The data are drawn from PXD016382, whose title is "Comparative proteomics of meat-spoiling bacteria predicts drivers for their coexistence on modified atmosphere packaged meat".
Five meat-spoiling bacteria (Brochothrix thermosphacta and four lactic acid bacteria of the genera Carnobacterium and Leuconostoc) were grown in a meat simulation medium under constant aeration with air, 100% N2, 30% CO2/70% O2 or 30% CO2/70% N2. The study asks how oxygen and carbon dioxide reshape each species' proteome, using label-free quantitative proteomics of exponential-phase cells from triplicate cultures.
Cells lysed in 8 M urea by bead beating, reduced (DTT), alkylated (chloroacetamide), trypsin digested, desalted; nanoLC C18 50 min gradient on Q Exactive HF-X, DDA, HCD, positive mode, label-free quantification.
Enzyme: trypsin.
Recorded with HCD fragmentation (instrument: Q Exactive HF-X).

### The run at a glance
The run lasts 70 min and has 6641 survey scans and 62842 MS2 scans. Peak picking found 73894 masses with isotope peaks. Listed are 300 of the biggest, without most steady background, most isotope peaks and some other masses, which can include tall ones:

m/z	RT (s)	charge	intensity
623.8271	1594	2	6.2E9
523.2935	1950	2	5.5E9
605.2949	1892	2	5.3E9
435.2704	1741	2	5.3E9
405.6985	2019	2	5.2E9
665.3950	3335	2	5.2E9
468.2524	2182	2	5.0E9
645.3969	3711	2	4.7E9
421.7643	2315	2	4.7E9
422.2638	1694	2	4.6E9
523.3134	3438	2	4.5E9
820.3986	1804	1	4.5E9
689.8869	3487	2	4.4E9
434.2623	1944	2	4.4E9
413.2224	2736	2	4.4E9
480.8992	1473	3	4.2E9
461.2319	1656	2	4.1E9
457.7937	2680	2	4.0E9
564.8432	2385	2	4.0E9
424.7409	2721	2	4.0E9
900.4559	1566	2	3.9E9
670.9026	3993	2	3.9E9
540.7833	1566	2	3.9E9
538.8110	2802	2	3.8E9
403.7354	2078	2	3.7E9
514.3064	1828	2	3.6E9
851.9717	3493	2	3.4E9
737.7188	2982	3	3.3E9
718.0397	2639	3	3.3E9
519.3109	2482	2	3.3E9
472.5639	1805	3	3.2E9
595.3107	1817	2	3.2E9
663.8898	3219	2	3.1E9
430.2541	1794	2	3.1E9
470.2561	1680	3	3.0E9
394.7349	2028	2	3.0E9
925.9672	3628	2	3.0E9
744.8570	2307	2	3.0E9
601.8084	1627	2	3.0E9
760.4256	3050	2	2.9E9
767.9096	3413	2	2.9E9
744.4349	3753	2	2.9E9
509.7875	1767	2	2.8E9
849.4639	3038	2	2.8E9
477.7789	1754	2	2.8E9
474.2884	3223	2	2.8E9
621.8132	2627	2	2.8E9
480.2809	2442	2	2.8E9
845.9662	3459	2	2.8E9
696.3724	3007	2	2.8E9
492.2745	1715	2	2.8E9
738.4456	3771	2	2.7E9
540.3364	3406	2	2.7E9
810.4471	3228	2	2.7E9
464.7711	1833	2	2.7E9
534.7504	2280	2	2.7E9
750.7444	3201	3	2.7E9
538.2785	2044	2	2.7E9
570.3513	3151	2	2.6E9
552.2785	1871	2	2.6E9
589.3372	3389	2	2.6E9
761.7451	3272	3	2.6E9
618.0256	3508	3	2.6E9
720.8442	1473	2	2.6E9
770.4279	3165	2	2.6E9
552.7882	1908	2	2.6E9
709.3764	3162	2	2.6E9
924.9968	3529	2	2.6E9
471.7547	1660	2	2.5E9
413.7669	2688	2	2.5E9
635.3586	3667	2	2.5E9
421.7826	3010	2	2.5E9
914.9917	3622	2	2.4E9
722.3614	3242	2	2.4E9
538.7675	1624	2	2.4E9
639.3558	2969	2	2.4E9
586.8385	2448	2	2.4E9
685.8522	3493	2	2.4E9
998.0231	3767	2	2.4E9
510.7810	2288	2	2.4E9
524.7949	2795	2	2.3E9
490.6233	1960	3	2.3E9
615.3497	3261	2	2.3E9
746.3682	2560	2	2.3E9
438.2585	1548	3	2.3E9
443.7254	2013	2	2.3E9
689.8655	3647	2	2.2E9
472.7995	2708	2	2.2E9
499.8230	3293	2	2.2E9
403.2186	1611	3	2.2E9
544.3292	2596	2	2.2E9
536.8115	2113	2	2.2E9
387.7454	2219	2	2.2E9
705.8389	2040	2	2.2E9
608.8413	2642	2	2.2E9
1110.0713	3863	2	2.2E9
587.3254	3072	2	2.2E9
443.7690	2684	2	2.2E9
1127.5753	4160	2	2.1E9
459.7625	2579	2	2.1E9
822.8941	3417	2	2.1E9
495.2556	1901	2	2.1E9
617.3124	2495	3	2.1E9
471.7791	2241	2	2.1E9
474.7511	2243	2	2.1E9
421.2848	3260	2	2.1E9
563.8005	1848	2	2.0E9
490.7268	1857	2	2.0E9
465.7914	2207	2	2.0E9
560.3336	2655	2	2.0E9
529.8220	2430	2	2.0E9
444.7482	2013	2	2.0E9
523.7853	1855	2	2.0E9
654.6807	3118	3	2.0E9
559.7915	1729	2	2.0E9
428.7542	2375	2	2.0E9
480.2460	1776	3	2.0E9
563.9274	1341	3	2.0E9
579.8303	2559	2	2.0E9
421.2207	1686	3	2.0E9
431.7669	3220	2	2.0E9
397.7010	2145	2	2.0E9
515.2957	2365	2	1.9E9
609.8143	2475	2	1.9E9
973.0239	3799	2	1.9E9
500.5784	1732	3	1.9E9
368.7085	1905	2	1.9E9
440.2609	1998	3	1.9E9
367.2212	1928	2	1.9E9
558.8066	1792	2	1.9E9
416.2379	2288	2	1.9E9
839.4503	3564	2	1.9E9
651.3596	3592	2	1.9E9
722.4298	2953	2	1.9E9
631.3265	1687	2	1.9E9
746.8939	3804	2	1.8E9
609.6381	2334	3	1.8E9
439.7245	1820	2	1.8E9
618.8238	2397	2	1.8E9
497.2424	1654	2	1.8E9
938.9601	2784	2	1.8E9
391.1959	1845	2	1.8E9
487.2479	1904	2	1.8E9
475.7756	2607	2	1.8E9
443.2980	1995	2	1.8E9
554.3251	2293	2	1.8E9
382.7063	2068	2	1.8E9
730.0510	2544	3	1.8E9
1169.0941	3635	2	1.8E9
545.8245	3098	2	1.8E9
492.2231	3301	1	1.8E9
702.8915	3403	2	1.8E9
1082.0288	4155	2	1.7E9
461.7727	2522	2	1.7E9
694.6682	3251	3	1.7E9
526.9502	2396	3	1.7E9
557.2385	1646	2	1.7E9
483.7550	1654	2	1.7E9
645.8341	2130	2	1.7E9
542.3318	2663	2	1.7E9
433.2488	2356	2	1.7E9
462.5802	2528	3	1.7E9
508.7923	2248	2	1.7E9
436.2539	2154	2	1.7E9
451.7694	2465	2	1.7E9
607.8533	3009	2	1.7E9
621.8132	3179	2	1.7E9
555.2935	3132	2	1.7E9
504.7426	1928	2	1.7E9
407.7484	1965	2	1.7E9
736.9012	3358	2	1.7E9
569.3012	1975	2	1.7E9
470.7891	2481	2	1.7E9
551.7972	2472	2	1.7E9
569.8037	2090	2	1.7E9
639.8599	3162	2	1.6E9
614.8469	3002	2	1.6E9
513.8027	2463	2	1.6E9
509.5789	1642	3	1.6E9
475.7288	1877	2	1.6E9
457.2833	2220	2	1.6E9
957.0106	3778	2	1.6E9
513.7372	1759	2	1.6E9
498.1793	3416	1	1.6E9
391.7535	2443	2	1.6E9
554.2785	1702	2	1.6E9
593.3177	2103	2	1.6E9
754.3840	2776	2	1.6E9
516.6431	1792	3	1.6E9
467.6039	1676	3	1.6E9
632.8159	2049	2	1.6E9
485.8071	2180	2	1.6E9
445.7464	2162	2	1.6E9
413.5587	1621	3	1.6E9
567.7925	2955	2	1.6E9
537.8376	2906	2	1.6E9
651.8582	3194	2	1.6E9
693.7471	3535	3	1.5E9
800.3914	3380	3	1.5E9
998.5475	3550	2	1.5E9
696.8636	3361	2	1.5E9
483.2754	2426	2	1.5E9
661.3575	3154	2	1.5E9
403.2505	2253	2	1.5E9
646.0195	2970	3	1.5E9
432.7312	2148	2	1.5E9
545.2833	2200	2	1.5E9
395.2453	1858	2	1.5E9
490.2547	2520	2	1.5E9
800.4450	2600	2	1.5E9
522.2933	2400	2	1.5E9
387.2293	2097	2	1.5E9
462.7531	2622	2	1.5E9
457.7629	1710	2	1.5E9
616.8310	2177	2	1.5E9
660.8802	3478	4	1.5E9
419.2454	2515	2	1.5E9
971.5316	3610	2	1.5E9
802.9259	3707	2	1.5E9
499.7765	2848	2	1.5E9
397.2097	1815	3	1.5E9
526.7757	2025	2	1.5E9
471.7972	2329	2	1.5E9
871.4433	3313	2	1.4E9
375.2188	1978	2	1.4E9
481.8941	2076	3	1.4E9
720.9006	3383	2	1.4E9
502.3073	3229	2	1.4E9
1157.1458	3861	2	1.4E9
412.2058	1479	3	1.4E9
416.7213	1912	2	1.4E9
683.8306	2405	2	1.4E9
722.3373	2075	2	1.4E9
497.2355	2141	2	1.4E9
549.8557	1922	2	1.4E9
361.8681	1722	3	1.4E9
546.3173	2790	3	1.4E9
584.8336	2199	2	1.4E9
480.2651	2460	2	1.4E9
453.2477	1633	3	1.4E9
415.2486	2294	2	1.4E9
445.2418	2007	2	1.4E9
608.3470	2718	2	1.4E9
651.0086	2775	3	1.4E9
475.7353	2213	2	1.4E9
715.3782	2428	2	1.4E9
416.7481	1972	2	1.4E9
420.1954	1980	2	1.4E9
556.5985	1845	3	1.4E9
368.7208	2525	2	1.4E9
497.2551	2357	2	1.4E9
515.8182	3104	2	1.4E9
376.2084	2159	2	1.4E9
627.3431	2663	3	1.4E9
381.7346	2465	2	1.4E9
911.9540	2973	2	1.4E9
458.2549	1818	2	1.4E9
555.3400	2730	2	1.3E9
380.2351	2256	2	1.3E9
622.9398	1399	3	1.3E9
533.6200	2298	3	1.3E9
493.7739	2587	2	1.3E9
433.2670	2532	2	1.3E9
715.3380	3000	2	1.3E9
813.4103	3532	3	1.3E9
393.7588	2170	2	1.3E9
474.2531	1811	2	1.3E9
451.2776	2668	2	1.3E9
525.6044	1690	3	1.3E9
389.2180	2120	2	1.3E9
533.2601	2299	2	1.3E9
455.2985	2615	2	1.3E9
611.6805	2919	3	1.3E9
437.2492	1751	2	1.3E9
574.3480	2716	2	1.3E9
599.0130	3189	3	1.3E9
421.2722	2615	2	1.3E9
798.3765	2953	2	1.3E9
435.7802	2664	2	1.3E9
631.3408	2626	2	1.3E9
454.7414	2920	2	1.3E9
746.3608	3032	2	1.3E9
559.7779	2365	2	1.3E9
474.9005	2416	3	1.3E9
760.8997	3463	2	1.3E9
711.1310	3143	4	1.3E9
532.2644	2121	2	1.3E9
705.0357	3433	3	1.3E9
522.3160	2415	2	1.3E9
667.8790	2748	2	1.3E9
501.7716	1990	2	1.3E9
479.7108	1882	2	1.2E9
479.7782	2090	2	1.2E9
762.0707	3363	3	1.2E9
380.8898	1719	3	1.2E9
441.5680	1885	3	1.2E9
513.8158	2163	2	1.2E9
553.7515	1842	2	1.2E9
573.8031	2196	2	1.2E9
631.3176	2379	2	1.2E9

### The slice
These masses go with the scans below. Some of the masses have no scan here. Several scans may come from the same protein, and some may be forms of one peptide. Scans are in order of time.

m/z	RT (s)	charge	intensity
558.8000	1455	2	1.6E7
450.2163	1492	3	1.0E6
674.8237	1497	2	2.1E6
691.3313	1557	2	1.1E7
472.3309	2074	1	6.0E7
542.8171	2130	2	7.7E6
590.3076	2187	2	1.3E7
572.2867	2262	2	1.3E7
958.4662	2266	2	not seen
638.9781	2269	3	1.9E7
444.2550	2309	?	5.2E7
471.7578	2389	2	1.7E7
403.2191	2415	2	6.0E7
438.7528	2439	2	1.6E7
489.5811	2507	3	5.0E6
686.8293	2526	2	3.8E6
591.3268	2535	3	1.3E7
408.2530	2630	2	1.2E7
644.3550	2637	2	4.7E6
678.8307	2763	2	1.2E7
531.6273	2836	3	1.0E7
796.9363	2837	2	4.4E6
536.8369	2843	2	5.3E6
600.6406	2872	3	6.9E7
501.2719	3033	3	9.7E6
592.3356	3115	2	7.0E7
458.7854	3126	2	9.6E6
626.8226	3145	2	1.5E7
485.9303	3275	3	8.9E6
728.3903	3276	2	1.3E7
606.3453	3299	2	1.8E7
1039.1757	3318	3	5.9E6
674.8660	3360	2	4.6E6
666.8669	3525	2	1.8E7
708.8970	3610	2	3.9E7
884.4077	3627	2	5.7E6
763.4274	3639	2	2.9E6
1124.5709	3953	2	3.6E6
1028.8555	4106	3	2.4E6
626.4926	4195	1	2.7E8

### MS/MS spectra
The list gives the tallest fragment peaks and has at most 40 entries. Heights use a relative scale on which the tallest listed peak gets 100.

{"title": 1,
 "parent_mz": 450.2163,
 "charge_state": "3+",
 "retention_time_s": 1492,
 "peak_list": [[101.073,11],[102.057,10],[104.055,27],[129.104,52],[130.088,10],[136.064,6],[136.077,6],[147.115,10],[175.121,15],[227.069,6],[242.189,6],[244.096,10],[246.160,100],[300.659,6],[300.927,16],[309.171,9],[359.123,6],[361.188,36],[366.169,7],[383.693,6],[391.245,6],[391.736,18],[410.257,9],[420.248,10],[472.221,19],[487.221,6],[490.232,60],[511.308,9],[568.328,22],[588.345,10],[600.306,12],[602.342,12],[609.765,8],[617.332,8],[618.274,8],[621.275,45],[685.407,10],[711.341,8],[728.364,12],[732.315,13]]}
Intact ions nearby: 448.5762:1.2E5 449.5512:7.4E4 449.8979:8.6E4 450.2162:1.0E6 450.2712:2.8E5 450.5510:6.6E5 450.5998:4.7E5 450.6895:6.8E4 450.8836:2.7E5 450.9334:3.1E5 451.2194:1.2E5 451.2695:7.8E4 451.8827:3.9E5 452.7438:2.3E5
Peak labels: y1 +R at 175.121; y2 +A at 246.160; y3 +D at 361.188; y4 +E at 490.232; y5 +M at 621.275; y10^2 at 618.274; b2 +LK at 242.189; b5 +DQD at 600.306; b5^2 at 300.659; b6 +Q at 728.364; y4-H2O at 472.221; y6-H2O^2 at 366.169; y10-NH3^2 at 609.765; b6-NH3 at 711.341; internal DQ at 244.096; internal DQD at 359.123; internal KDQD at 487.221; Q immonium at 101.073; E immonium at 102.057; M immonium at 104.055
Assignment: LKDQDQMEDAR (near certain)

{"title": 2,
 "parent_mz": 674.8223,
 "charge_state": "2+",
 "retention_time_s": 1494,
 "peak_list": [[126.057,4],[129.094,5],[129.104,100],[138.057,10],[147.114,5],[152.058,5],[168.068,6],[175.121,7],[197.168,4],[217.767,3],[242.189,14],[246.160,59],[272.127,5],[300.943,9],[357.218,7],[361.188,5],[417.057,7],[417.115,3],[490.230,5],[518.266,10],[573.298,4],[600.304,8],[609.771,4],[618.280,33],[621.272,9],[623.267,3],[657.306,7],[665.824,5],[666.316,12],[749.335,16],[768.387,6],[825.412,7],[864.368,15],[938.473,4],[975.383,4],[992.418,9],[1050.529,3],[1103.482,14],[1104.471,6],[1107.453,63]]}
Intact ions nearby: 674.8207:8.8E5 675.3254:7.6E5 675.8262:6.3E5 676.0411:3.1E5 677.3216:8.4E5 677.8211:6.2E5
The same neutral mass as scan 1, in a different charge state and at about the same time. Shared peaks include that scan's b2, b5, y1, y2, y3, y4, y5 and y10^2.
Peak labels: y1 +R at 175.121; y2 +A at 246.160; y3 +D at 361.188; y4 +E at 490.230; y5 +M at 621.272; y6 +Q at 749.335; y7 +D at 864.368; y8 +Q at 992.418; y9 +D at 1107.453; y10^2 +K at 618.280; b2 +LK at 242.189; b3 +D at 357.218; b5 +QD at 600.304; b9 at 1103.482; y8-NH3 at 975.383; y10-NH3^2 at 609.771; parent-H2O^2 at 665.824; parent-NH3^2 at 666.316
Assignment: LKDQDQMEDAR (near certain)

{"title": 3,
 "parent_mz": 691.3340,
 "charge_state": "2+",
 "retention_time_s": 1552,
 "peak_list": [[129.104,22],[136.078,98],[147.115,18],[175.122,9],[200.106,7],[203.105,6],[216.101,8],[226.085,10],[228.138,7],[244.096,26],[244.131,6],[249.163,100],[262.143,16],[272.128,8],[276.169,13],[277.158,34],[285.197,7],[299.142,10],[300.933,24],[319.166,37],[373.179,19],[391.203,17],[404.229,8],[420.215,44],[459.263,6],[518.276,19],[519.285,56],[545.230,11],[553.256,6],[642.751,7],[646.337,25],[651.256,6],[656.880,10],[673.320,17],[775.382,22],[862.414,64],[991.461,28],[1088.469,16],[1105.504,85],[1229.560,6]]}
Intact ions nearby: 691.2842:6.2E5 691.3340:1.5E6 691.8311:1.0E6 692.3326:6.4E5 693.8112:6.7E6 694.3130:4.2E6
Peak labels: y1 +R at 175.122; y2 +T at 276.169; y3 +Q at 404.229; y4 +N at 518.276; y5 +Q at 646.337; y6 +E at 775.382; y7 +S at 862.414; y8 +E at 991.461; y9 +N at 1105.504; y9^2 at 553.256; b2 +YL at 277.158; b3 +N at 391.203; a2 at 249.163; internal NE-CO at 216.101; internal NE-H2O at 226.085; internal LN at 228.138; internal NE at 244.096; Y immonium at 136.078
Assignment: YLNESEQNQTR (very likely)

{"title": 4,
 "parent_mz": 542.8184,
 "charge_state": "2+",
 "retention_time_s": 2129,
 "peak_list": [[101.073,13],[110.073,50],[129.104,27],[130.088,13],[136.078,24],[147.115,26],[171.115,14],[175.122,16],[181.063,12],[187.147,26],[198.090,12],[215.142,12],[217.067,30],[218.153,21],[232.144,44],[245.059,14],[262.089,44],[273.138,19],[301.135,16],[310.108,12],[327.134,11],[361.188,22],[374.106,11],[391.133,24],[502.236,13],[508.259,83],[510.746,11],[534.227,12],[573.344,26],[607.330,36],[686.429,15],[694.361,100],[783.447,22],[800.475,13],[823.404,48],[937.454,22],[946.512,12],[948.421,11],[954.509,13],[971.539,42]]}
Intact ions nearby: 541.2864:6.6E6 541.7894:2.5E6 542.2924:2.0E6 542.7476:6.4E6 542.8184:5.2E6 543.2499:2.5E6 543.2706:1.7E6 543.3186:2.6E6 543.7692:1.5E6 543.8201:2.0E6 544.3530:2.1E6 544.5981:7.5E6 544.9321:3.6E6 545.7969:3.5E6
Peak labels: y1 +K at 147.115; y2 +A at 218.153; y5 +NQI at 573.344; y6 +L at 686.429; y7 +N at 800.475; y9 +GN at 971.539; b2 +IG at 171.115; y1-H2O at 129.104; y1-NH3 at 130.088; y7-NH3 at 783.447; y9-NH3 at 954.509; Q immonium at 101.073
Assignment: IGNNLNQIAK (near certain)
Likely interfering peptide: M[Oxidation]NESVFEGR (2+, m/z 542.75): y1 at 175.122; y2 at 232.144; b2 at 262.089; y3 at 361.188; b3 at 391.133; y4 at 508.259; y5 at 607.330; y6 at 694.361; y7 at 823.404; y8 at 937.454

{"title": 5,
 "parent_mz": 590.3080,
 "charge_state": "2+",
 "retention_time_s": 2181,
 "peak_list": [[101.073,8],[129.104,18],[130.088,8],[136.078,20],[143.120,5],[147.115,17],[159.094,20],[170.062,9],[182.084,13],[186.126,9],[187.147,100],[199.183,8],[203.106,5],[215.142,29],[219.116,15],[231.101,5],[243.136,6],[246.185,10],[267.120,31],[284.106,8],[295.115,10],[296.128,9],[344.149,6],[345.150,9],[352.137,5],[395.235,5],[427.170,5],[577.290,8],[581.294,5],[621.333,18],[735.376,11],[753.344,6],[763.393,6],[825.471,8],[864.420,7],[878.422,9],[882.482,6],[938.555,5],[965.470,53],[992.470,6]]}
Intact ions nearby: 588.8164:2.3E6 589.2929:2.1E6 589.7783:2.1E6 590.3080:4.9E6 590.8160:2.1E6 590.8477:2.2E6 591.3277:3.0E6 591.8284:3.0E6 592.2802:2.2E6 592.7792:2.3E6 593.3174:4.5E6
Peak labels: y1 +K at 147.115; y3 +TF at 395.235; y5 +PE at 621.333; y6 +N at 735.376; y7 +E at 864.420; y8 +T at 965.470; b2 +TI at 215.142; y1-H2O at 129.104; y1-NH3 at 130.088; a2 at 187.147; internal TE-CO at 203.106; internal TE at 231.101
Assignment: TITENPETFK (near certain)

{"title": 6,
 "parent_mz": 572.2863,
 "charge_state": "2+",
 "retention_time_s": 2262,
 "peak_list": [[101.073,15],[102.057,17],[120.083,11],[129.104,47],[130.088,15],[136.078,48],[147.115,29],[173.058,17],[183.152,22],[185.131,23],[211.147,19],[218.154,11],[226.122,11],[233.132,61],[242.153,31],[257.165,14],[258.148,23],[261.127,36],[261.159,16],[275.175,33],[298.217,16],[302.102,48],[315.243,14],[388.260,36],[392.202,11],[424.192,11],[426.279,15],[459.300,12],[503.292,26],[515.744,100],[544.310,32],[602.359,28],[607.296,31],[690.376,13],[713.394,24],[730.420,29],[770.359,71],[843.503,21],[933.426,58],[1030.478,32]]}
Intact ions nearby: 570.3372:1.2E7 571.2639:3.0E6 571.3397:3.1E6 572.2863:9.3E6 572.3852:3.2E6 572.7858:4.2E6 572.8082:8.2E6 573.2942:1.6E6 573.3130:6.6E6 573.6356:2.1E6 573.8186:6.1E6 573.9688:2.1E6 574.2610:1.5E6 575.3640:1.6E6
Peak labels: y1 +K at 147.115; y2 +N at 261.159; y3 +M at 392.202; y5 +SQ at 607.296; y6 +Y at 770.359; y7 +Y at 933.426; y8 +P at 1030.478; y8^2 at 515.744; b2 +IP at 211.147; y1-H2O at 129.104; y1-NH3 at 130.088; a2 at 183.152; internal PY-CO at 233.132; internal PY at 261.127; internal PYY at 424.192; Q immonium at 101.073; Y immonium at 136.078
Assignment: IPYYSQMNK (near certain)

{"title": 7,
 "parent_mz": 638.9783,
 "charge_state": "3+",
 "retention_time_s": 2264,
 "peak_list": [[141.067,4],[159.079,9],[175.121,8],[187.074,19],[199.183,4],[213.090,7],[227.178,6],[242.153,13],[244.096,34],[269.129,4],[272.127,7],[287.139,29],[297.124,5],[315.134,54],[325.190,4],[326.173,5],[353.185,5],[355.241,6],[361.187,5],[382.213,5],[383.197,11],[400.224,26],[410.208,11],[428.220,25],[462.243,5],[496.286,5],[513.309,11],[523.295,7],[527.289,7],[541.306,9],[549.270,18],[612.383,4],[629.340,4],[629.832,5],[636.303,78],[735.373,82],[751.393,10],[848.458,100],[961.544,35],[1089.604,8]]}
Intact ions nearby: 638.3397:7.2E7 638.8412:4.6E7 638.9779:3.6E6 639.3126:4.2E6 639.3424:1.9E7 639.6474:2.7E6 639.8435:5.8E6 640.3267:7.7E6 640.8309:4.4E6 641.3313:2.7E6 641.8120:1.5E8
Peak labels: y1 +R at 175.121; y6 at 751.393; b3 +GDV at 272.127; b4-H2O at 353.185
Assignment: GDVVSSTFDQQPENHVR (toss-up)

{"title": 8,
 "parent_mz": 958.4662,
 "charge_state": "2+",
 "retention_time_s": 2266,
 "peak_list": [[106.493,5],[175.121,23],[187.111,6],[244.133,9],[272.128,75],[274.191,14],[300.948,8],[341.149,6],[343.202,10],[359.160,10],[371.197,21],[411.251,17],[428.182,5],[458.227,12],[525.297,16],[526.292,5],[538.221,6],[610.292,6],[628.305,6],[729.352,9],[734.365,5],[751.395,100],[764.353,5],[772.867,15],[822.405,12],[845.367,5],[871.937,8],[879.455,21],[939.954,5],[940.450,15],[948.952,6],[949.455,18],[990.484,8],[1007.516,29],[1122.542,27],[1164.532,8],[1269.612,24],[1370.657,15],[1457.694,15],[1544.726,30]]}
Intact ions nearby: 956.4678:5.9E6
Peak labels: y1 +R at 175.121; y2 +V at 274.191; y3 +H at 411.251; y4 +N at 525.297; y6 +PE at 751.395; y7 +Q at 879.455; y8 +Q at 1007.516; y9 +D at 1122.542; y10 +F at 1269.612; y11 +T at 1370.657; y12 +S at 1457.694; y12^2 at 729.352; y13 +S at 1544.726; y13^2 at 772.867; y14^2 +V at 822.405; y15^2 +V at 871.937; b3 +GDV at 272.128; b4 +V at 371.197; b5 +S at 458.227; b11 at 1164.532; y6-NH3 at 734.365; y8-NH3 at 990.484; y13-NH3^2 at 764.353; b7-H2O at 628.305; a3 at 244.133; a4 at 343.202; parent-H2O^2 at 948.952; parent-NH3^2 at 949.455; internal VS at 187.111; internal PEN at 341.149
Assignment: GDVVSSTFDQQPENHVR via the M+1 peak (near certain)

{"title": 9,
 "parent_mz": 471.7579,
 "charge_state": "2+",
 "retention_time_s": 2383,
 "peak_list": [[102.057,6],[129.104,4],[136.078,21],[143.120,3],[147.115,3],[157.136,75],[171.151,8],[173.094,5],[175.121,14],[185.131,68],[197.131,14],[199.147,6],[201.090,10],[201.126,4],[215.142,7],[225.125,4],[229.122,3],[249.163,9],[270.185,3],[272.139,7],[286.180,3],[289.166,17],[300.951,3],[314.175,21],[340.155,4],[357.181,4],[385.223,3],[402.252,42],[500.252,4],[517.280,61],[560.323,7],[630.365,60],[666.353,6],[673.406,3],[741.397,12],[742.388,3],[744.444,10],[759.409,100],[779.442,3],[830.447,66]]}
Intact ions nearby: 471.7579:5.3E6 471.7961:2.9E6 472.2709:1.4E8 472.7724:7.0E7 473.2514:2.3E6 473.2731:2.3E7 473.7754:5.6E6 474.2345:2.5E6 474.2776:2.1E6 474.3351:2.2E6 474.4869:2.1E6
Peak labels: y1 +K at 147.115; y5 at 666.353; y6 +L at 779.442; y1-H2O at 129.104; a2 at 249.163; Y immonium at 136.078
Assignment: YLNELYK (very likely)

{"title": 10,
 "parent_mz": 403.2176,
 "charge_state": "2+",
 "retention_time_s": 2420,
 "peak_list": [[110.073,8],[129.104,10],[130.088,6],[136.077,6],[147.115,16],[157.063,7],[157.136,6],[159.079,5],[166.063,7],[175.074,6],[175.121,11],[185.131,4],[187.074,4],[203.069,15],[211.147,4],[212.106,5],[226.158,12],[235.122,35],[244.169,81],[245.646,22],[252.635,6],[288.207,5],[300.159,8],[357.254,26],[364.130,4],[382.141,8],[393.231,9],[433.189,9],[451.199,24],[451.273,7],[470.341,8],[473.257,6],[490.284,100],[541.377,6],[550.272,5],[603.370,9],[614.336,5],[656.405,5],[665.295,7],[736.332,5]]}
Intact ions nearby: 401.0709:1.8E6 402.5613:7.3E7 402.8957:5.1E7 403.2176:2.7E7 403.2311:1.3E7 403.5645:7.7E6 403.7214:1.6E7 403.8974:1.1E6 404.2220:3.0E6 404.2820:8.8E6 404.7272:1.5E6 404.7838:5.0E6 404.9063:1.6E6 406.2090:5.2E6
Peak labels: -
Assignment: none found

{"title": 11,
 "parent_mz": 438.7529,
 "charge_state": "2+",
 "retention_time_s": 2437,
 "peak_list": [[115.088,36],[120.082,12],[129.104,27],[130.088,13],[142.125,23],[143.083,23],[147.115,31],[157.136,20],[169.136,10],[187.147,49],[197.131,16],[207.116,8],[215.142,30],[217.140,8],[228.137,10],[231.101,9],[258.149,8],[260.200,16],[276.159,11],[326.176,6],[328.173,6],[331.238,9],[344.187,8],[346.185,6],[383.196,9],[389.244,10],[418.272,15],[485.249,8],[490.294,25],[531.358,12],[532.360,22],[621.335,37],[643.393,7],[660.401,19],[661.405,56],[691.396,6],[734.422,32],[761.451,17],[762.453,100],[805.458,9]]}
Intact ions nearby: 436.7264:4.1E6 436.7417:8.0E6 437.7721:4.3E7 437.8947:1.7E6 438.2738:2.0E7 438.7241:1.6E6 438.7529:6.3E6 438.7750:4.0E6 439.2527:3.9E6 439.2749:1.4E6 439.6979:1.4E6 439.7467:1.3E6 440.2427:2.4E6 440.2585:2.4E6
Peak labels: y1 +K at 147.115; y2 +E at 276.159; y3 +L at 389.244; y4 +T at 490.294; y5 +M at 621.335; y6 +L at 734.422; y7 +A at 805.458; b2 +AA at 143.083; y1-H2O at 129.104; y1-NH3 at 130.088; y2-H2O at 258.149; a2 at 115.088; internal TLE-H2O at 326.176; internal LMT-H2O at 328.173; internal TLE at 344.187; internal LMT at 346.185
Assignment: AALMTLEK (near certain)

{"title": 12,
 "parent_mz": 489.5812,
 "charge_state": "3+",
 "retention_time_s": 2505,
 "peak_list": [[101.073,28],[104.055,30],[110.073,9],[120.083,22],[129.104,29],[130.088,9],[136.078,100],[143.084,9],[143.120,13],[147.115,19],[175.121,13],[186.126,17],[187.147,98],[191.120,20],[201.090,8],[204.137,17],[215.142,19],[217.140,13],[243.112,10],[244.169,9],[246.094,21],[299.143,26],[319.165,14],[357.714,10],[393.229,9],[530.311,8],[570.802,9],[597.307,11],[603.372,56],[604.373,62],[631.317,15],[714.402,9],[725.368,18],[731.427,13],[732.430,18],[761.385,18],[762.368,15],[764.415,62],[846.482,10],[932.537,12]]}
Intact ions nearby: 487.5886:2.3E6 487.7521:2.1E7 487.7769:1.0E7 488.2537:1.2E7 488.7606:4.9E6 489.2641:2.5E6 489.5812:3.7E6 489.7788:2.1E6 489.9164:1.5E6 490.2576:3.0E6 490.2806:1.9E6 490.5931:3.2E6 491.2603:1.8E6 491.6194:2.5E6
Peak labels: y1 +K at 147.115; y2 +G at 204.137; y3 +N[Deamidated] at 319.165; y11^2 at 570.802; y1-NH3 at 130.088; a2 at 299.143; M immonium at 104.055; H immonium at 110.073; Y immonium at 136.078
Assignment: YYGLMHVNAVN[Deamidated]GK (toss-up)

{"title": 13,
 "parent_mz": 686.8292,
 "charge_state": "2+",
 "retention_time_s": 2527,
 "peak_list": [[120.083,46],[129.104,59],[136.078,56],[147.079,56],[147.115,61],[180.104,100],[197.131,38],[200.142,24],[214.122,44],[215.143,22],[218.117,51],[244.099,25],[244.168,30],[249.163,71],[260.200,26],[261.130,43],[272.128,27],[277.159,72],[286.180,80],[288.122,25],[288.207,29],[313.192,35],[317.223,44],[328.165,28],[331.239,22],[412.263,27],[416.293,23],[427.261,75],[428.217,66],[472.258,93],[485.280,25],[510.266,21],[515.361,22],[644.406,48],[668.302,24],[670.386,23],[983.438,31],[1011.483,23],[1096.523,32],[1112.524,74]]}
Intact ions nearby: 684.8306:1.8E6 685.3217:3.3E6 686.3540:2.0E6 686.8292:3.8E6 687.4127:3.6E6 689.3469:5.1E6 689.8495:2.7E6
Peak labels: y1 +K at 147.115; y4 +FTD at 510.266; y10 at 1112.524; b2 +LM[Oxidation] at 261.130; F immonium at 120.083
Assignment: LM[Oxidation]TGDSLEFTDK (very likely)

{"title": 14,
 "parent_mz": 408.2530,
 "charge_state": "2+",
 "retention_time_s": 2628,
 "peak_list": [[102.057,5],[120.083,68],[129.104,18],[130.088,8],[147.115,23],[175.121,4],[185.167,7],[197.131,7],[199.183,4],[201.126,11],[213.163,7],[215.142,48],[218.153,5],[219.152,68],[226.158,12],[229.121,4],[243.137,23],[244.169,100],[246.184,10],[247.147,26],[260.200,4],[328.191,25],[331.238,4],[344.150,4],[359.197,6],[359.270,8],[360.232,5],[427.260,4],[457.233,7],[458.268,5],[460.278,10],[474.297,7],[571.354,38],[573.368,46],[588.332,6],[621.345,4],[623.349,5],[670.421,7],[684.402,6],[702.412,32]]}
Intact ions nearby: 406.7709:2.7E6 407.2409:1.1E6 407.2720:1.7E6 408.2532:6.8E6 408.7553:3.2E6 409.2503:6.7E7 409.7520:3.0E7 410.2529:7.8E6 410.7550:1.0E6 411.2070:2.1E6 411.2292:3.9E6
Peak labels: y1 +K at 147.115; y2 +V at 246.184; y3 +L at 359.270; y4 +D at 474.297; y5 +V at 573.368; y6 +E at 702.412; b2 +LE at 243.137; b4 +VD at 457.233; y1-H2O at 129.104; y1-NH3 at 130.088; y6-H2O at 684.402; a2 at 215.142; internal VDL at 328.191; internal EVD at 344.150; internal VDLV at 427.260; E immonium at 102.057
Assignment: LEVDLVK (near certain)
Likely interfering peptide: FVLVDPK (2+, m/z 409.25): y2 at 244.169; b2 at 247.147; y3 at 359.197; b3 at 360.232; y4 at 458.268; y5 at 571.354; y6 at 670.421

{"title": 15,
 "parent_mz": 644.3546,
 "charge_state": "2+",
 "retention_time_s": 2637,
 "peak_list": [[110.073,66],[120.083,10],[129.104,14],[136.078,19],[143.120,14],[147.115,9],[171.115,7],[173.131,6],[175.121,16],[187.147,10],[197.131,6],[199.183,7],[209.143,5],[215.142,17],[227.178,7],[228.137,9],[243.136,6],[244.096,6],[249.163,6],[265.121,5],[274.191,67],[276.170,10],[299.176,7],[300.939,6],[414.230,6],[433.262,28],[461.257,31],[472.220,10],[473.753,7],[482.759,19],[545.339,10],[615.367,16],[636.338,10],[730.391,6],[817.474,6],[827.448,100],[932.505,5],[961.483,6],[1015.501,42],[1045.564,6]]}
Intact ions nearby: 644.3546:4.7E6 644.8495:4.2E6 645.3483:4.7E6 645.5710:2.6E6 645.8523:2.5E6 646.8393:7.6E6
Peak labels: y1 +R at 175.121; y2 +V at 274.191; y5 +LNN at 615.367; y6 +D at 730.391; y7 +P at 827.448; y7^2 at 414.230; y8^2 +H at 482.759; b4 at 461.257; y8-H2O^2 at 473.753; y9-H2O at 1045.564; a2 at 197.131; a4 at 433.262; internal LN at 228.137; H immonium at 110.073
Assignment: [Gln->pyro-Glu]-QIVHPDLNNVR (near certain)

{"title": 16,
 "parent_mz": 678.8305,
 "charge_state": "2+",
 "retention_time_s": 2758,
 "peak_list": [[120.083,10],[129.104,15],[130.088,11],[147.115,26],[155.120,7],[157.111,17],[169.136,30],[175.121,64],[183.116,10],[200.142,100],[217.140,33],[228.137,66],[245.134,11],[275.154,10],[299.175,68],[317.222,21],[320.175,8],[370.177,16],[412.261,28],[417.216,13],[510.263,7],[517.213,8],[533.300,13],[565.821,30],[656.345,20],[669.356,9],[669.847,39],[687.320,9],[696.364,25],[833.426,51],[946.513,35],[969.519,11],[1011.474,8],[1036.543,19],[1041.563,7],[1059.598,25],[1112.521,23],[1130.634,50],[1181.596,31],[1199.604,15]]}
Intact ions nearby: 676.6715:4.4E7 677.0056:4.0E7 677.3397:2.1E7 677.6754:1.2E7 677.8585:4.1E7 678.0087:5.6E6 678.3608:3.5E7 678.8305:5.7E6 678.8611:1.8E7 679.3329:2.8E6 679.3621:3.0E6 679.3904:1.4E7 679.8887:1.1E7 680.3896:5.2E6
Against scan 13, the neutral mass is about 16.00 Da lighter. Recurring here: that scan's y1, y4 and y10. Shifted by that mass: that scan's b2 to 245.134.
Peak labels: y1 +K at 147.115; y4 +FTD at 510.263; y9 at 1011.474; y10 +T at 1112.521; b2 +LM at 245.134; y1-H2O at 129.104; y1-NH3 at 130.088; a2 at 217.140; F immonium at 120.083
Assignment: LMTGDSLEFTDK (very likely)

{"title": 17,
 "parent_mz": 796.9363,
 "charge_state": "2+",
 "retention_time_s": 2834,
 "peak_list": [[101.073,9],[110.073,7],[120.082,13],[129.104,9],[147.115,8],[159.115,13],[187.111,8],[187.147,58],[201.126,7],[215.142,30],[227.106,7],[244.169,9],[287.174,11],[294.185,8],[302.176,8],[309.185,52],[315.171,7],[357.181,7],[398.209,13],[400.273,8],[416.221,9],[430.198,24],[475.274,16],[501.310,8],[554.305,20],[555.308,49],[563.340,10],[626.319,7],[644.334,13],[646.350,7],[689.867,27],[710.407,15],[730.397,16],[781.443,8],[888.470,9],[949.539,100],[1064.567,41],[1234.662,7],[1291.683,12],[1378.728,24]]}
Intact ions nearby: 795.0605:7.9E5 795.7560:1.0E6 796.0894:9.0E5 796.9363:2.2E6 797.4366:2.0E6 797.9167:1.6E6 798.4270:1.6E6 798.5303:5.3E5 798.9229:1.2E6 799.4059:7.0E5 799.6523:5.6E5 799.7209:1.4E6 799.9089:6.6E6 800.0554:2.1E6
Peak labels: y1 +K at 147.115; y2 +P at 244.169; y3 +R at 400.273; y4 +Y at 563.340; y5 +F at 710.407; y6 +A at 781.443; y8 +PA at 949.539; y8^2 at 475.274; y9 +D at 1064.567; y11 +GI at 1234.662; y12 +G at 1291.683; y12^2 at 646.350; y13 +S at 1378.728; y13^2 at 689.867; b2 +TL at 215.142; b3 +S at 302.176; b5 +GG at 416.221; b7 +ID at 644.334; y1-H2O at 129.104; b5-H2O at 398.209; b7-H2O at 626.319; a2 at 187.147; internal LS at 201.126; internal LSGG at 315.171; F immonium at 120.082
Assignment: TLSGGIDPAAFYRPK (near certain)

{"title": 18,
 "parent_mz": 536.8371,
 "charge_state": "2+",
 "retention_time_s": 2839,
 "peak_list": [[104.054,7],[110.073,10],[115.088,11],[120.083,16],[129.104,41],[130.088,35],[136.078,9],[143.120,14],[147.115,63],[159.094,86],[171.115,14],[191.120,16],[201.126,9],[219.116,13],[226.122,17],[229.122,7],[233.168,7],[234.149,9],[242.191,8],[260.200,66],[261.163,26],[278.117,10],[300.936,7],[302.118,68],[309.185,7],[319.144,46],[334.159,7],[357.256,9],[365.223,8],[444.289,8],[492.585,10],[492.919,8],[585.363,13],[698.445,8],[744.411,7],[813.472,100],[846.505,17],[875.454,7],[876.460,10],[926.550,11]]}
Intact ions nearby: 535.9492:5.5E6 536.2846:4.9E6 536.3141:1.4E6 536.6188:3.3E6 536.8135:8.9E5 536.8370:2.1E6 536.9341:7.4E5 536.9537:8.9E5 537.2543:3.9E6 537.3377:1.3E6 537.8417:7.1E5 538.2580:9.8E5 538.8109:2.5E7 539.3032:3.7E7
Peak labels: y1 +K at 147.115; y2 +I at 260.200; b5 at 585.363; b6 +I at 698.445; b7 +D at 813.472; b8 +I at 926.550; y1-H2O at 129.104; y1-NH3 at 130.088; y2-H2O at 242.191; F immonium at 120.083
Assignment: RIFPAIDIK (very likely)
Likely interfering peptide: LGTGGTMIMHYSPLK (3+, m/z 535.95): b2 at 171.115; y3 at 357.256; y4 at 444.289; y6 at 744.411; y7 at 875.454

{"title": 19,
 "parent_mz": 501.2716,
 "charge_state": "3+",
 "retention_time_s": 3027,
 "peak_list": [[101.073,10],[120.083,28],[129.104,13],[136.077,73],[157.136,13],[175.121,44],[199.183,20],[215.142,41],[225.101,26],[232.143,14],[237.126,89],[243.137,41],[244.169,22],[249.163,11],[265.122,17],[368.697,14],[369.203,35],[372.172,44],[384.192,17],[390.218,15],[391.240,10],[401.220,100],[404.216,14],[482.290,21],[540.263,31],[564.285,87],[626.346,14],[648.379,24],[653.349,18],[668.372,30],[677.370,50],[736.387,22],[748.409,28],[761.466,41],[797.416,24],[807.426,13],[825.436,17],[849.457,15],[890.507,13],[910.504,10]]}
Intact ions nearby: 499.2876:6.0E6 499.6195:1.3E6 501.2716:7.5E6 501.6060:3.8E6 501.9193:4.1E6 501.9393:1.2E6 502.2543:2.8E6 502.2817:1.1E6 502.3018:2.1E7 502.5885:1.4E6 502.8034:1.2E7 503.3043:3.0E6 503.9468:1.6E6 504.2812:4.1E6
Peak labels: y1 +R at 175.121; y3 +PE at 401.220; y4 +Y at 564.285; y5 +L at 677.370; y6 +A at 748.409; y7 +T at 849.457; b2 +SH at 225.101; b3 +F at 372.172; b5 +PA at 540.263; b6 +L at 653.349; b8 +TA at 825.436; y3-NH3 at 384.192; b7-H2O at 736.387; b7-H2O^2 at 368.697; b8-H2O at 807.426; b8-H2O^2 at 404.216; internal LT at 215.142; F immonium at 120.083; Y immonium at 136.077
Assignment: SHFPALTALYPER (near certain)

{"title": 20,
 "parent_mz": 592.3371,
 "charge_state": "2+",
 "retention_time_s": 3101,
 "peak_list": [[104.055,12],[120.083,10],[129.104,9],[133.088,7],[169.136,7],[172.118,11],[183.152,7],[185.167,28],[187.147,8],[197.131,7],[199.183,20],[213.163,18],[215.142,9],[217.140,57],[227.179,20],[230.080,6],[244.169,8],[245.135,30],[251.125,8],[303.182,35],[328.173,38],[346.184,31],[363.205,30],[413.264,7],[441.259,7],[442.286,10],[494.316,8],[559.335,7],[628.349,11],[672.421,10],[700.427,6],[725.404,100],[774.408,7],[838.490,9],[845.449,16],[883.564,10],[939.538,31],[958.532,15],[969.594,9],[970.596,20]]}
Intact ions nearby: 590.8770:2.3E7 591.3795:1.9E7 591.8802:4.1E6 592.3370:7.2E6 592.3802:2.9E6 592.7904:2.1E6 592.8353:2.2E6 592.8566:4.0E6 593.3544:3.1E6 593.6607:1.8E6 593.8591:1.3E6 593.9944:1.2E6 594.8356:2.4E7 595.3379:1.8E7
Peak labels: y2 +QR at 303.182; y5 +PLD at 628.349; y6 +P at 725.404; y6^2 at 363.205; y7 +L at 838.490; y8 +T at 939.538; b2 +MI at 245.135; b3 +T at 346.184; b3-H2O at 328.173; b4-H2O at 441.259; a2 at 217.140; internal IT-CO at 187.147; internal IT-H2O at 197.131; internal IT at 215.142; M immonium at 104.055
Assignment: MITLPPLDQR (near certain)

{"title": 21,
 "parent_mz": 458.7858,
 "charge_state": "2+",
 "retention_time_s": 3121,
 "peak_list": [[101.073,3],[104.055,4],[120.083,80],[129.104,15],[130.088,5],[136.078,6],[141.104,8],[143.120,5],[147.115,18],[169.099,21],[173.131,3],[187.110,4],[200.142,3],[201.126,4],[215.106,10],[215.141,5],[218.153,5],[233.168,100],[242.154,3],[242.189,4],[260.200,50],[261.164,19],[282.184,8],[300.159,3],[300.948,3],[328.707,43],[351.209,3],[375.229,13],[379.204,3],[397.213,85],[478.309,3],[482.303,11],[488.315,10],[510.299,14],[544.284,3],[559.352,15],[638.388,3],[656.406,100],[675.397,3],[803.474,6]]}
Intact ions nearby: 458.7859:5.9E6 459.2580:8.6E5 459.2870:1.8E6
Peak labels: y1 +K at 147.115; y2 +I at 260.200; y3 +D at 375.229; y4 +I at 488.315; y5 +A at 559.352; y6 +P at 656.406; y6^2 at 328.707; y7 +F at 803.474; b2 +IF at 261.164; y1-H2O at 129.104; y1-NH3 at 130.088; y2-H2O at 242.189; a2 at 233.168; internal PA-CO at 141.104; internal PA at 169.099; internal PAI at 282.184; internal AID at 300.159; internal PAID at 397.213; internal PAIDI at 510.299; F immonium at 120.083
Assignment: IFPAIDIK (near certain)

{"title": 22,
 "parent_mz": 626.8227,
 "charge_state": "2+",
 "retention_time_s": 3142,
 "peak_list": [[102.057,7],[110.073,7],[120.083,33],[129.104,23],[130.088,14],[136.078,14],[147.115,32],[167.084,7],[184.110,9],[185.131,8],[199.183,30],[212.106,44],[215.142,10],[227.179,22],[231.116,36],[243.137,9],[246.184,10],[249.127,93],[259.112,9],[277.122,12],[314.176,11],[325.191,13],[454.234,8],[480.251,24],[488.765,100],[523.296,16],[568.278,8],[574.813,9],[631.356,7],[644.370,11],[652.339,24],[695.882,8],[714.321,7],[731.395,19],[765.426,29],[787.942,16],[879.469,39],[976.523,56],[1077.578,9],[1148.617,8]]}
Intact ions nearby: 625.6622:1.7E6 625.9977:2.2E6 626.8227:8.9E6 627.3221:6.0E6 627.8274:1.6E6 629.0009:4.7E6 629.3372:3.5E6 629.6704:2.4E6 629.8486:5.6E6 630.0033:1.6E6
Peak labels: y1 +K at 147.115; y2 +V at 246.184; y4 +NY at 523.296; y5 +E at 652.339; y6 +L at 765.426; y7 +N at 879.469; y8 +P at 976.523; y8^2 at 488.765; b2 +EF at 277.122; y1-H2O at 129.104; y1-NH3 at 130.088; y8-NH3^2 at 480.251; b2-H2O at 259.112; a1 at 102.057; a2 at 249.127; internal PN-CO at 184.110; internal PN at 212.106; internal LE-CO at 215.142; internal LE at 243.137; internal PNL at 325.191; internal PNLE at 454.234; internal PNLEN at 568.278; F immonium at 120.083; Y immonium at 136.078
Assignment: EFPNLENYVK (near certain)

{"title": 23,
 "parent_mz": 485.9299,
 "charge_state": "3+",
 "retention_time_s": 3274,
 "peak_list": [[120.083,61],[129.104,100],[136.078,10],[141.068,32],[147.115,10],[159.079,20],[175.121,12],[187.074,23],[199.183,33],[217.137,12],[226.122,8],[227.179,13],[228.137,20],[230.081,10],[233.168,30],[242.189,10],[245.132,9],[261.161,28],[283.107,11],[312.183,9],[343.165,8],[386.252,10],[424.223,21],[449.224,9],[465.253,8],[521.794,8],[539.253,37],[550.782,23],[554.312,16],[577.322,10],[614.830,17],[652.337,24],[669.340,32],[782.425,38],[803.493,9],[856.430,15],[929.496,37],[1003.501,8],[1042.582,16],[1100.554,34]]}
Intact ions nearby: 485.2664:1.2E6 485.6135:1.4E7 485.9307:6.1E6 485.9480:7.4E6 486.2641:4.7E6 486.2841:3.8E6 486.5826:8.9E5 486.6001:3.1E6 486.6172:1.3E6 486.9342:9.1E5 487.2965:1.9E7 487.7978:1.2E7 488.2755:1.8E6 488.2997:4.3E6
Peak labels: y1 +R at 175.121; y2 +H at 312.183; y4 +EI at 554.312; y5 +D at 669.340; y6 +L at 782.425; y7 +F at 929.496; y7^2 at 465.253; y8 +L at 1042.582; y8^2 at 521.794; b2 +AD at 187.074; b4-H2O at 283.107; a2 at 159.079; internal GGI at 228.137; internal DGG at 230.081; internal DGGI at 343.165; F immonium at 120.083
Assignment: ADGGILFLDEIHR (near certain)

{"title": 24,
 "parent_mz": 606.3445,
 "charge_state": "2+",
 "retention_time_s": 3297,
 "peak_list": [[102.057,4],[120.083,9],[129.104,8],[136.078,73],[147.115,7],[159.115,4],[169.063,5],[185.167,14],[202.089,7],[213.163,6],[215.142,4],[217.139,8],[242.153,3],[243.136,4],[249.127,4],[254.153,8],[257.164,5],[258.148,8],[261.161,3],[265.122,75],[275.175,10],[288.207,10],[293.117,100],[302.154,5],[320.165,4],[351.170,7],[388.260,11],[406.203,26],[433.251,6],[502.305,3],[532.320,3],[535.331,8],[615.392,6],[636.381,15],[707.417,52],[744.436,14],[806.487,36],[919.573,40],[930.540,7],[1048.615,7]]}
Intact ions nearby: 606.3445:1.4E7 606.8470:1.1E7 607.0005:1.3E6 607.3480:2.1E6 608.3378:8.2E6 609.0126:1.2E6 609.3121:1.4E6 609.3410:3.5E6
Peak labels: y1 +K at 147.115; y2 +Q at 275.175; y3 +L at 388.260; y4 +F at 535.331; y5 +T at 636.381; y6 +A at 707.417; y7 +V at 806.487; y8 +L at 919.573; y9 +E at 1048.615; b2 +YE at 293.117; b3 +L at 406.203; y1-H2O at 129.104; y2-H2O at 257.164; y2-NH3 at 258.148; a2 at 265.122; internal LV-CO at 185.167; internal LV at 213.163; internal EL-CO at 215.142; internal LQ at 242.153; internal EL at 243.136; internal TF at 249.127; internal FL at 261.161; internal ATF-H2O at 302.154; internal ATF at 320.165; internal ATFL at 433.251; E immonium at 102.057; F immonium at 120.083; Y immonium at 136.078
Assignment: YELVATFLQK (near certain)

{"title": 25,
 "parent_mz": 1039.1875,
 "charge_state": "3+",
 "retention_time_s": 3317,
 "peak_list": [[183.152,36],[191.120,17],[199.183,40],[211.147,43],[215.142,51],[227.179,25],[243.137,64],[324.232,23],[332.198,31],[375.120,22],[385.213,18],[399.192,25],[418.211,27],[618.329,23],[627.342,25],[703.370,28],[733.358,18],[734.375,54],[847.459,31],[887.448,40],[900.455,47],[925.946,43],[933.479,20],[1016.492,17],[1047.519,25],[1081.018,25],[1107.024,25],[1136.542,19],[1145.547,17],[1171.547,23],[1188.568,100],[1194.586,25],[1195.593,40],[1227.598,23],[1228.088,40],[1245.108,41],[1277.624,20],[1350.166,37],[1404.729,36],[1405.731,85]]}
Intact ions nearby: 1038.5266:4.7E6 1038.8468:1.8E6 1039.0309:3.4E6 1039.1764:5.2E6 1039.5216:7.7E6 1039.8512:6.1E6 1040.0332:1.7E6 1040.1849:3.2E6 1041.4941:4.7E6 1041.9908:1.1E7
Peak labels: y7 at 734.375; y8 +I at 847.459; y16^2 at 887.448; y18^2 +EE at 1016.492; y19^2 +E at 1081.018; y21^2 +SQ at 1188.568; y22^2 +I at 1245.108; y24^2 +PI at 1350.166; b2 +LE at 243.137; b6 at 627.342; y20-NH3^2 at 1136.542; b4-H2O at 399.192; b11-H2O at 1195.593; a2 at 215.142; internal PI-CO at 183.152; internal II-CO at 199.183; internal PI at 211.147; internal II at 227.179; internal PII at 324.232; internal SSPI at 385.213
Assignment: LESSPIISQEEEPEESFSHLIGSNESLK (very likely)

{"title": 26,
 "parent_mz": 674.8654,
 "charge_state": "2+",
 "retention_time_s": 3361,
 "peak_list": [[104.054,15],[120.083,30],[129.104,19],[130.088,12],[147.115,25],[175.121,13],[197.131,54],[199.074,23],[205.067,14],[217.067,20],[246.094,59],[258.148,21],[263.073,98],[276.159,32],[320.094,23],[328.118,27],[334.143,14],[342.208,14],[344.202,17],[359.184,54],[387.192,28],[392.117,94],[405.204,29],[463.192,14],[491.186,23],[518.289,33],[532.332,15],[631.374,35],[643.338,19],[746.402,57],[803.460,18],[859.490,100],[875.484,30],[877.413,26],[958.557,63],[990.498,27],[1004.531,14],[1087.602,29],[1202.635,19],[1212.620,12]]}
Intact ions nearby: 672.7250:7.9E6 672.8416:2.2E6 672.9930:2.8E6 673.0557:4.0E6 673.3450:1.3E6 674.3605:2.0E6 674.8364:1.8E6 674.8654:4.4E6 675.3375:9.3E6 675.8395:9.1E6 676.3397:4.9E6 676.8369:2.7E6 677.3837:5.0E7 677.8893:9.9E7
Peak labels: y1 +K at 147.115; y2 +E at 276.159; y4 +EL at 518.289; y7 +TLA at 803.460; b2 +M[Oxidation]G at 205.067; b3 +D at 320.094; y1-H2O at 129.104; y1-NH3 at 130.088; y2-H2O at 258.148; M immonium at 104.054
Assignment: M[Oxidation]GDLLTLAELEK (very likely); else M[Oxidation]GDLLTLALEEK (long shot)
Two adjacent residues could be the other way round.

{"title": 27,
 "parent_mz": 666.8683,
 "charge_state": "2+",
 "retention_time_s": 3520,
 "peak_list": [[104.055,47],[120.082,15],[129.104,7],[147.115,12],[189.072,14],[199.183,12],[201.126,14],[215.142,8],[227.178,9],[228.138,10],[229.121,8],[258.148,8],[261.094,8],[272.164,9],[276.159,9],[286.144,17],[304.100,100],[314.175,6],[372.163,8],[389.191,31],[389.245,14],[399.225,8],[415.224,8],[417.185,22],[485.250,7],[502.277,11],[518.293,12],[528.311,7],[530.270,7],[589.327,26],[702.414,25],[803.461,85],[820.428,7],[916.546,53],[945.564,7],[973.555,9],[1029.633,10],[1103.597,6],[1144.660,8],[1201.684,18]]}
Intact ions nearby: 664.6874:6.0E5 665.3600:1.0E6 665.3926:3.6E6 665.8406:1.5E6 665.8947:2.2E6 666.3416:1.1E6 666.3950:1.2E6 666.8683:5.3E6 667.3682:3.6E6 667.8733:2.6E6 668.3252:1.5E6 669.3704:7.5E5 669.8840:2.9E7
Against scan 26, this peptide measures about 15.99 Da lighter. Shared peaks include scan 26's y1, y2, y4 and y7. Moved by the same mass: that scan's b2 to 189.072, b3 to 304.100.
Peak labels: y1 +K at 147.115; y2 +E at 276.159; y3 +L at 389.245; y4 +E at 518.293; y5 +A at 589.327; y6 +L at 702.414; y7 +T at 803.461; y8 +L at 916.546; y9 +L at 1029.633; y10 +D at 1144.660; y11 +G at 1201.684; b2 +MG at 189.072; b3 +D at 304.100; b4 +L at 417.185; b5 +L at 530.270; y1-H2O at 129.104; y2-H2O at 258.148; a4 at 389.191; a5 at 502.277; internal LL-CO at 199.183; internal DL-CO at 201.126; internal LT at 215.142; internal LL at 227.178; internal DL at 229.121; internal GDL at 286.144; internal LAE at 314.175; internal TLAE at 415.224; M immonium at 104.055
Assignment: MGDLLTLAELEK (near certain)

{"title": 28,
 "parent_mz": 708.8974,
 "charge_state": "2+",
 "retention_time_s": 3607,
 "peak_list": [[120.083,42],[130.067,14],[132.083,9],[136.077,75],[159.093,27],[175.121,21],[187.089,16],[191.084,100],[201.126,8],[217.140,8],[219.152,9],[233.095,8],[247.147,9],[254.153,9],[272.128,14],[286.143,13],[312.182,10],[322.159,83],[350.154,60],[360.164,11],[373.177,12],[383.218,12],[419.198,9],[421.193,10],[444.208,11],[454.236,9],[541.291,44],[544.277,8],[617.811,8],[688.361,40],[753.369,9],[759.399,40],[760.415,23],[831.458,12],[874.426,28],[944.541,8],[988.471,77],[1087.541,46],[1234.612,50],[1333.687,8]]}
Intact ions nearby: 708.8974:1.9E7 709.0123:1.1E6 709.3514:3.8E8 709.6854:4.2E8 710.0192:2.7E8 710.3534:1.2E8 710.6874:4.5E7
Peak labels: y1 +R at 175.121; y7 at 760.415; y8 +A at 831.458; y9 +L at 944.541; b3 +MID at 360.164; a2 at 217.140; F immonium at 120.083
Assignment: MIDILAPVGFGQR (very likely)
Likely interfering peptide: YWASLGDVFVNDAFGTAHR (3+, m/z 709.35): y2 at 312.182; b2 at 350.154; y3 at 383.218; b3 at 421.193; y5 at 541.291; y6 at 688.361; y7 at 759.399; y8 at 874.426; y9 at 988.471; y10 at 1087.541; y11 at 1234.612; y12 at 1333.687

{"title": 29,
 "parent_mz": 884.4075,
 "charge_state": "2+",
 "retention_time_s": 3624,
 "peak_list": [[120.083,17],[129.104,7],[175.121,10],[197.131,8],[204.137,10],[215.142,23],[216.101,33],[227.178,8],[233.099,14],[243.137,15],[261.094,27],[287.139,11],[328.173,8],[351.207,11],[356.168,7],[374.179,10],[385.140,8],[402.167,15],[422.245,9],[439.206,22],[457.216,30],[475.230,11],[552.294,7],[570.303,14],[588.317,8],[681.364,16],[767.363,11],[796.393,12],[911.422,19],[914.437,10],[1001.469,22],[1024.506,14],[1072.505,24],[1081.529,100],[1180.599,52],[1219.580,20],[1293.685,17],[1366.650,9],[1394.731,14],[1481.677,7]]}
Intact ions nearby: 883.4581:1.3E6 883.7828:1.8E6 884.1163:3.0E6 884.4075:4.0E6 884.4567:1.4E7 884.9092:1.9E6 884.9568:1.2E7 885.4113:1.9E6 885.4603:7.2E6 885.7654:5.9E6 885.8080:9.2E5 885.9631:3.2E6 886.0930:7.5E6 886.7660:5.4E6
Peak labels: y2 +GK at 204.137; y3 +F at 351.207; y4 +A at 422.245; y7 +SEE at 767.363; y8 +F at 914.437; y9 +S at 1001.469; y10 +A at 1072.505; y11 +F at 1219.580; y12 +F at 1366.650; y13 +D at 1481.677; b2 +TN at 216.101; b3 +A at 287.139; b4 +D at 402.167; y1-H2O at 129.104; b4-NH3 at 385.140; F immonium at 120.083
Assignment: TNADFFASFSEEAFGK (near certain)

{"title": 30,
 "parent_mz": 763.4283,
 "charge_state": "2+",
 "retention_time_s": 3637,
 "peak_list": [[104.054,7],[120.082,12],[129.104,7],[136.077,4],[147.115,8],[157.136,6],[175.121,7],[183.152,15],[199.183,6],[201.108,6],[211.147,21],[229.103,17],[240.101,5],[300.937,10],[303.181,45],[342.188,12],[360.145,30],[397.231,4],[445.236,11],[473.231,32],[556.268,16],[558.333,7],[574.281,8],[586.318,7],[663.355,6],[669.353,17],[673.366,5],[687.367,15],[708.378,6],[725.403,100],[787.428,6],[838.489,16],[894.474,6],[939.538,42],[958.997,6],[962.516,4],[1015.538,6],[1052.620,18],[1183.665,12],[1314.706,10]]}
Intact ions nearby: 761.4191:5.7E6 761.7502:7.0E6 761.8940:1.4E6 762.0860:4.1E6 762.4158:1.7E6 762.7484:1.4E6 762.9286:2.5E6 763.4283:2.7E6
Peak labels: y1 +R at 175.121; y2 +Q at 303.181; y6 at 725.403; y7 +L at 838.489; y8 +T at 939.538; y9 +I at 1052.620; y10 +M at 1183.665; y11 +M at 1314.706; b2 +IP at 211.147; b3 +M at 342.188; b4 +M at 473.231; b5 +I at 586.318; b6 +T at 687.367; y6-NH3 at 708.378; b6-H2O at 669.353; a2 at 183.152; a4 at 445.236; internal PM-CO at 201.108; internal PM at 229.103; internal PMM at 360.145; internal PMMIT at 574.281; M immonium at 104.054
Assignment: IPMMITLPPLDQR via the M+1 peak (near certain)

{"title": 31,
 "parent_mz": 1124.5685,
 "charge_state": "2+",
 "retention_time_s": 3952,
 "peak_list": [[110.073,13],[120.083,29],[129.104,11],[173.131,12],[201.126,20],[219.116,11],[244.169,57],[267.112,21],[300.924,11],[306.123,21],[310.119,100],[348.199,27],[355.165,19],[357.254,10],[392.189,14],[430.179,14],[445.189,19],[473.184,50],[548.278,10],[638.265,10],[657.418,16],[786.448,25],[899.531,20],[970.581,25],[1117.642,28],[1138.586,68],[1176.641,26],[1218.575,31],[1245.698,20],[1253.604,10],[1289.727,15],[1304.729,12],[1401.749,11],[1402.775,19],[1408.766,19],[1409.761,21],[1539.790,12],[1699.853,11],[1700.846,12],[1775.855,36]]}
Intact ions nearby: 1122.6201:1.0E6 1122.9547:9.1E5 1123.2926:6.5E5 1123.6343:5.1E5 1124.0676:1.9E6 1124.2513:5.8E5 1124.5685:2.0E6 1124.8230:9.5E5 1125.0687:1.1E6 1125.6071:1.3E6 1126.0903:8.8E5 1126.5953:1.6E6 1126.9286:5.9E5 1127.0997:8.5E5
Peak labels: y2 +PK at 244.169; y3 +L at 357.254; y7 at 786.448; y8 +I at 899.531; y10 +FA at 1117.642; y11 +Q at 1245.698; y12 +Y at 1408.766; y14 +C[Carbamidomethyl]M at 1699.853; b2 +SL at 201.126; b3 +F at 348.199; b5 +AE at 548.278; y1-H2O at 129.104; a2 at 173.131; F immonium at 120.083; y12 isotope at 1409.761; y14 isotope at 1700.846
Assignment: SLFAEC[Carbamidomethyl]MYQFAIEAQTLPK via the M+1 peak (near certain)

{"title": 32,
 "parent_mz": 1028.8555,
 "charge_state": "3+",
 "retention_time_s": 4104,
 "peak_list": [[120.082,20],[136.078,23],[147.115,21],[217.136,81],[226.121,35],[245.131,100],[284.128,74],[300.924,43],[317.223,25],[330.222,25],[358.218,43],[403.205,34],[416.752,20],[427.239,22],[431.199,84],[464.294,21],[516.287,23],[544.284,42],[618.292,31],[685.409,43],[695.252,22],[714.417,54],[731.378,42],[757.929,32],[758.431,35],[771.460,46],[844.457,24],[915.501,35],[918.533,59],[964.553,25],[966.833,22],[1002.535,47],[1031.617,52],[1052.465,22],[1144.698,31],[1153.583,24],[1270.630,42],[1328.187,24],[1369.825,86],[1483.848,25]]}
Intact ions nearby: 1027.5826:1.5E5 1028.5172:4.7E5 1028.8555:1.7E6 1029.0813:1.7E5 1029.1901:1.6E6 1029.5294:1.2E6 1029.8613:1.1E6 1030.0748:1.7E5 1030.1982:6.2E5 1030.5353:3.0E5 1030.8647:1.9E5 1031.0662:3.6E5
Peak labels: y1 +K at 147.115; y3 +GI at 317.223; y4 +F at 464.294; y7 +GHI at 771.460; y8 +F at 918.533; y9 +L at 1031.617; y10 +L at 1144.698; y12 +PQ at 1369.825; y12^2 at 685.409; y13 +N at 1483.848; y20^2 at 1153.583; y22^2 +SF at 1270.630; b3 +DAP at 284.128; b4 +F at 431.199; b5 +I at 544.284; b9 at 1052.465; a4 at 403.205; a5 at 516.287; internal PF-CO at 217.136; internal PQ at 226.121; internal PF at 245.131; internal PFI at 358.218; F immonium at 120.082; Y immonium at 136.078
Assignment: DAPFISFNC[Carbamidomethyl]ADYAQNPQLLFGHIFGIK via the M+1 peak (near certain)

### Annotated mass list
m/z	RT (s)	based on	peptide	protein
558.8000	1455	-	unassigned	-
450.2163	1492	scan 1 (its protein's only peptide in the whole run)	LKDQDQMEDAR	NYN domain-containing protein (A0AAW9JRW9) (rests on one peptide)
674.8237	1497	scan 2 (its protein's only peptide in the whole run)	LKDQDQMEDAR	NYN domain-containing protein (A0AAW9JRW9) (rests on one peptide)
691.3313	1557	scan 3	YLNESEQNQTR	Bacterial mobilisation protein (MobC) (A0A1Z5AXF1)
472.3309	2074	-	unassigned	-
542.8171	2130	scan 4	IGNNLNQIAK	Bacterial mobilisation protein (MobC) (A0A1Z5AXF1)
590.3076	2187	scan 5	TITENPETFK	Sigma 54-interacting transcriptional regulator (A0AAW9JYE9)
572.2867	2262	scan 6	IPYYSQMNK	rho
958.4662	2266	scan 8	GDVVSSTFDQQPENHVR via the M+1 peak	rho
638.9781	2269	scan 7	GDVVSSTFDQQPENHVR (uncertain)	rho, if the peptide is right
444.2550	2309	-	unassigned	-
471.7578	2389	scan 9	YLNELYK	Sigma 54-interacting transcriptional regulator (A0AAW9JYE9)
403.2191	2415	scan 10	unassigned	-
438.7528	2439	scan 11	AALMTLEK	Sigma 54-interacting transcriptional regulator (A0AAW9JYE9)
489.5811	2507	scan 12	YYGLMHVNAVN[Deamidated]GK (uncertain)	rho, if the peptide is right
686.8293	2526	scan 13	LM[Oxidation]TGDSLEFTDK	rho
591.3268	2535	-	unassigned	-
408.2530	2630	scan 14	LEVDLVK	Sigma 54-interacting transcriptional regulator (A0AAW9JYE9)
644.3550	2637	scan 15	[Gln->pyro-Glu]-QIVHPDLNNVR	Sigma 54-interacting transcriptional regulator (A0AAW9JYE9)
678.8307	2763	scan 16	LMTGDSLEFTDK	rho
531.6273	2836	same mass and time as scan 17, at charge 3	TLSGGIDPAAFYRPK	rho
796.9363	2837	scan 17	TLSGGIDPAAFYRPK	rho
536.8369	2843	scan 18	RIFPAIDIK	rho
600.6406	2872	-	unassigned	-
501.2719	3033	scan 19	SHFPALTALYPER	rho
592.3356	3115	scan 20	MITLPPLDQR	Sigma 54-interacting transcriptional regulator (A0AAW9JYE9)
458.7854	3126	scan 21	IFPAIDIK	rho
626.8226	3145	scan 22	EFPNLENYVK	Sigma 54-interacting transcriptional regulator (A0AAW9JYE9)
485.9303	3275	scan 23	ADGGILFLDEIHR	Sigma 54-interacting transcriptional regulator (A0AAW9JYE9)
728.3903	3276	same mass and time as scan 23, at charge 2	ADGGILFLDEIHR	Sigma 54-interacting transcriptional regulator (A0AAW9JYE9)
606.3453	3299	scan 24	YELVATFLQK	Sigma 54-interacting transcriptional regulator (A0AAW9JYE9)
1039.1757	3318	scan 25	LESSPIISQEEEPEESFSHLIGSNESLK	Sigma 54-interacting transcriptional regulator (A0AAW9JYE9)
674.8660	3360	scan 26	M[Oxidation]GDLLTLAELEK	rho
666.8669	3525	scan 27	MGDLLTLAELEK	rho
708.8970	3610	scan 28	MIDILAPVGFGQR	rho
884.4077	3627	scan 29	TNADFFASFSEEAFGK	rho
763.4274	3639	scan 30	IPMMITLPPLDQR via the M+1 peak	Sigma 54-interacting transcriptional regulator (A0AAW9JYE9)
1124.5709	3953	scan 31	SLFAEC[Carbamidomethyl]MYQFAIEAQTLPK via the M+1 peak	Sigma 54-interacting transcriptional regulator (A0AAW9JYE9)
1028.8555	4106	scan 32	DAPFISFNC[Carbamidomethyl]ADYAQNPQLLFGHIFGIK via the M+1 peak	Sigma 54-interacting transcriptional regulator (A0AAW9JYE9)
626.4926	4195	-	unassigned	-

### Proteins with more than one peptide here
- Scans 3 and 4: 2 peptides of Bacterial mobilisation protein (MobC) (BN424_pb0004, A0A1Z5AXF1). These scans cover residues 75-95 of its 118 residues.
- Scans 5, 9, 11, 14, 15, 20, 22, 23, 24, 25, 30, 31 and 32: 13 peptides of Sigma 54-interacting transcriptional regulator (RAK27_08320, A0AAW9JYE9). These scans cover residues 20-26, 43-70, 100-145, 163-175, 228-240, 246-255, 464-474, 575-584, 824-833 and 837-851 of its 880 residues.
- Scans 6, 8, 13, 16, 17, 18, 19, 21, 26, 27, 28 and 29: 10 peptides of Transcription termination factor Rho (rho, A0AAW9JQD7). These scans cover residues 1-12, 27-35, 134-146, 161-173, 225-241, 284-298, 353-361, 386-397 and 407-422 of its 431 residues. Scans 7 and 12 may belong here too.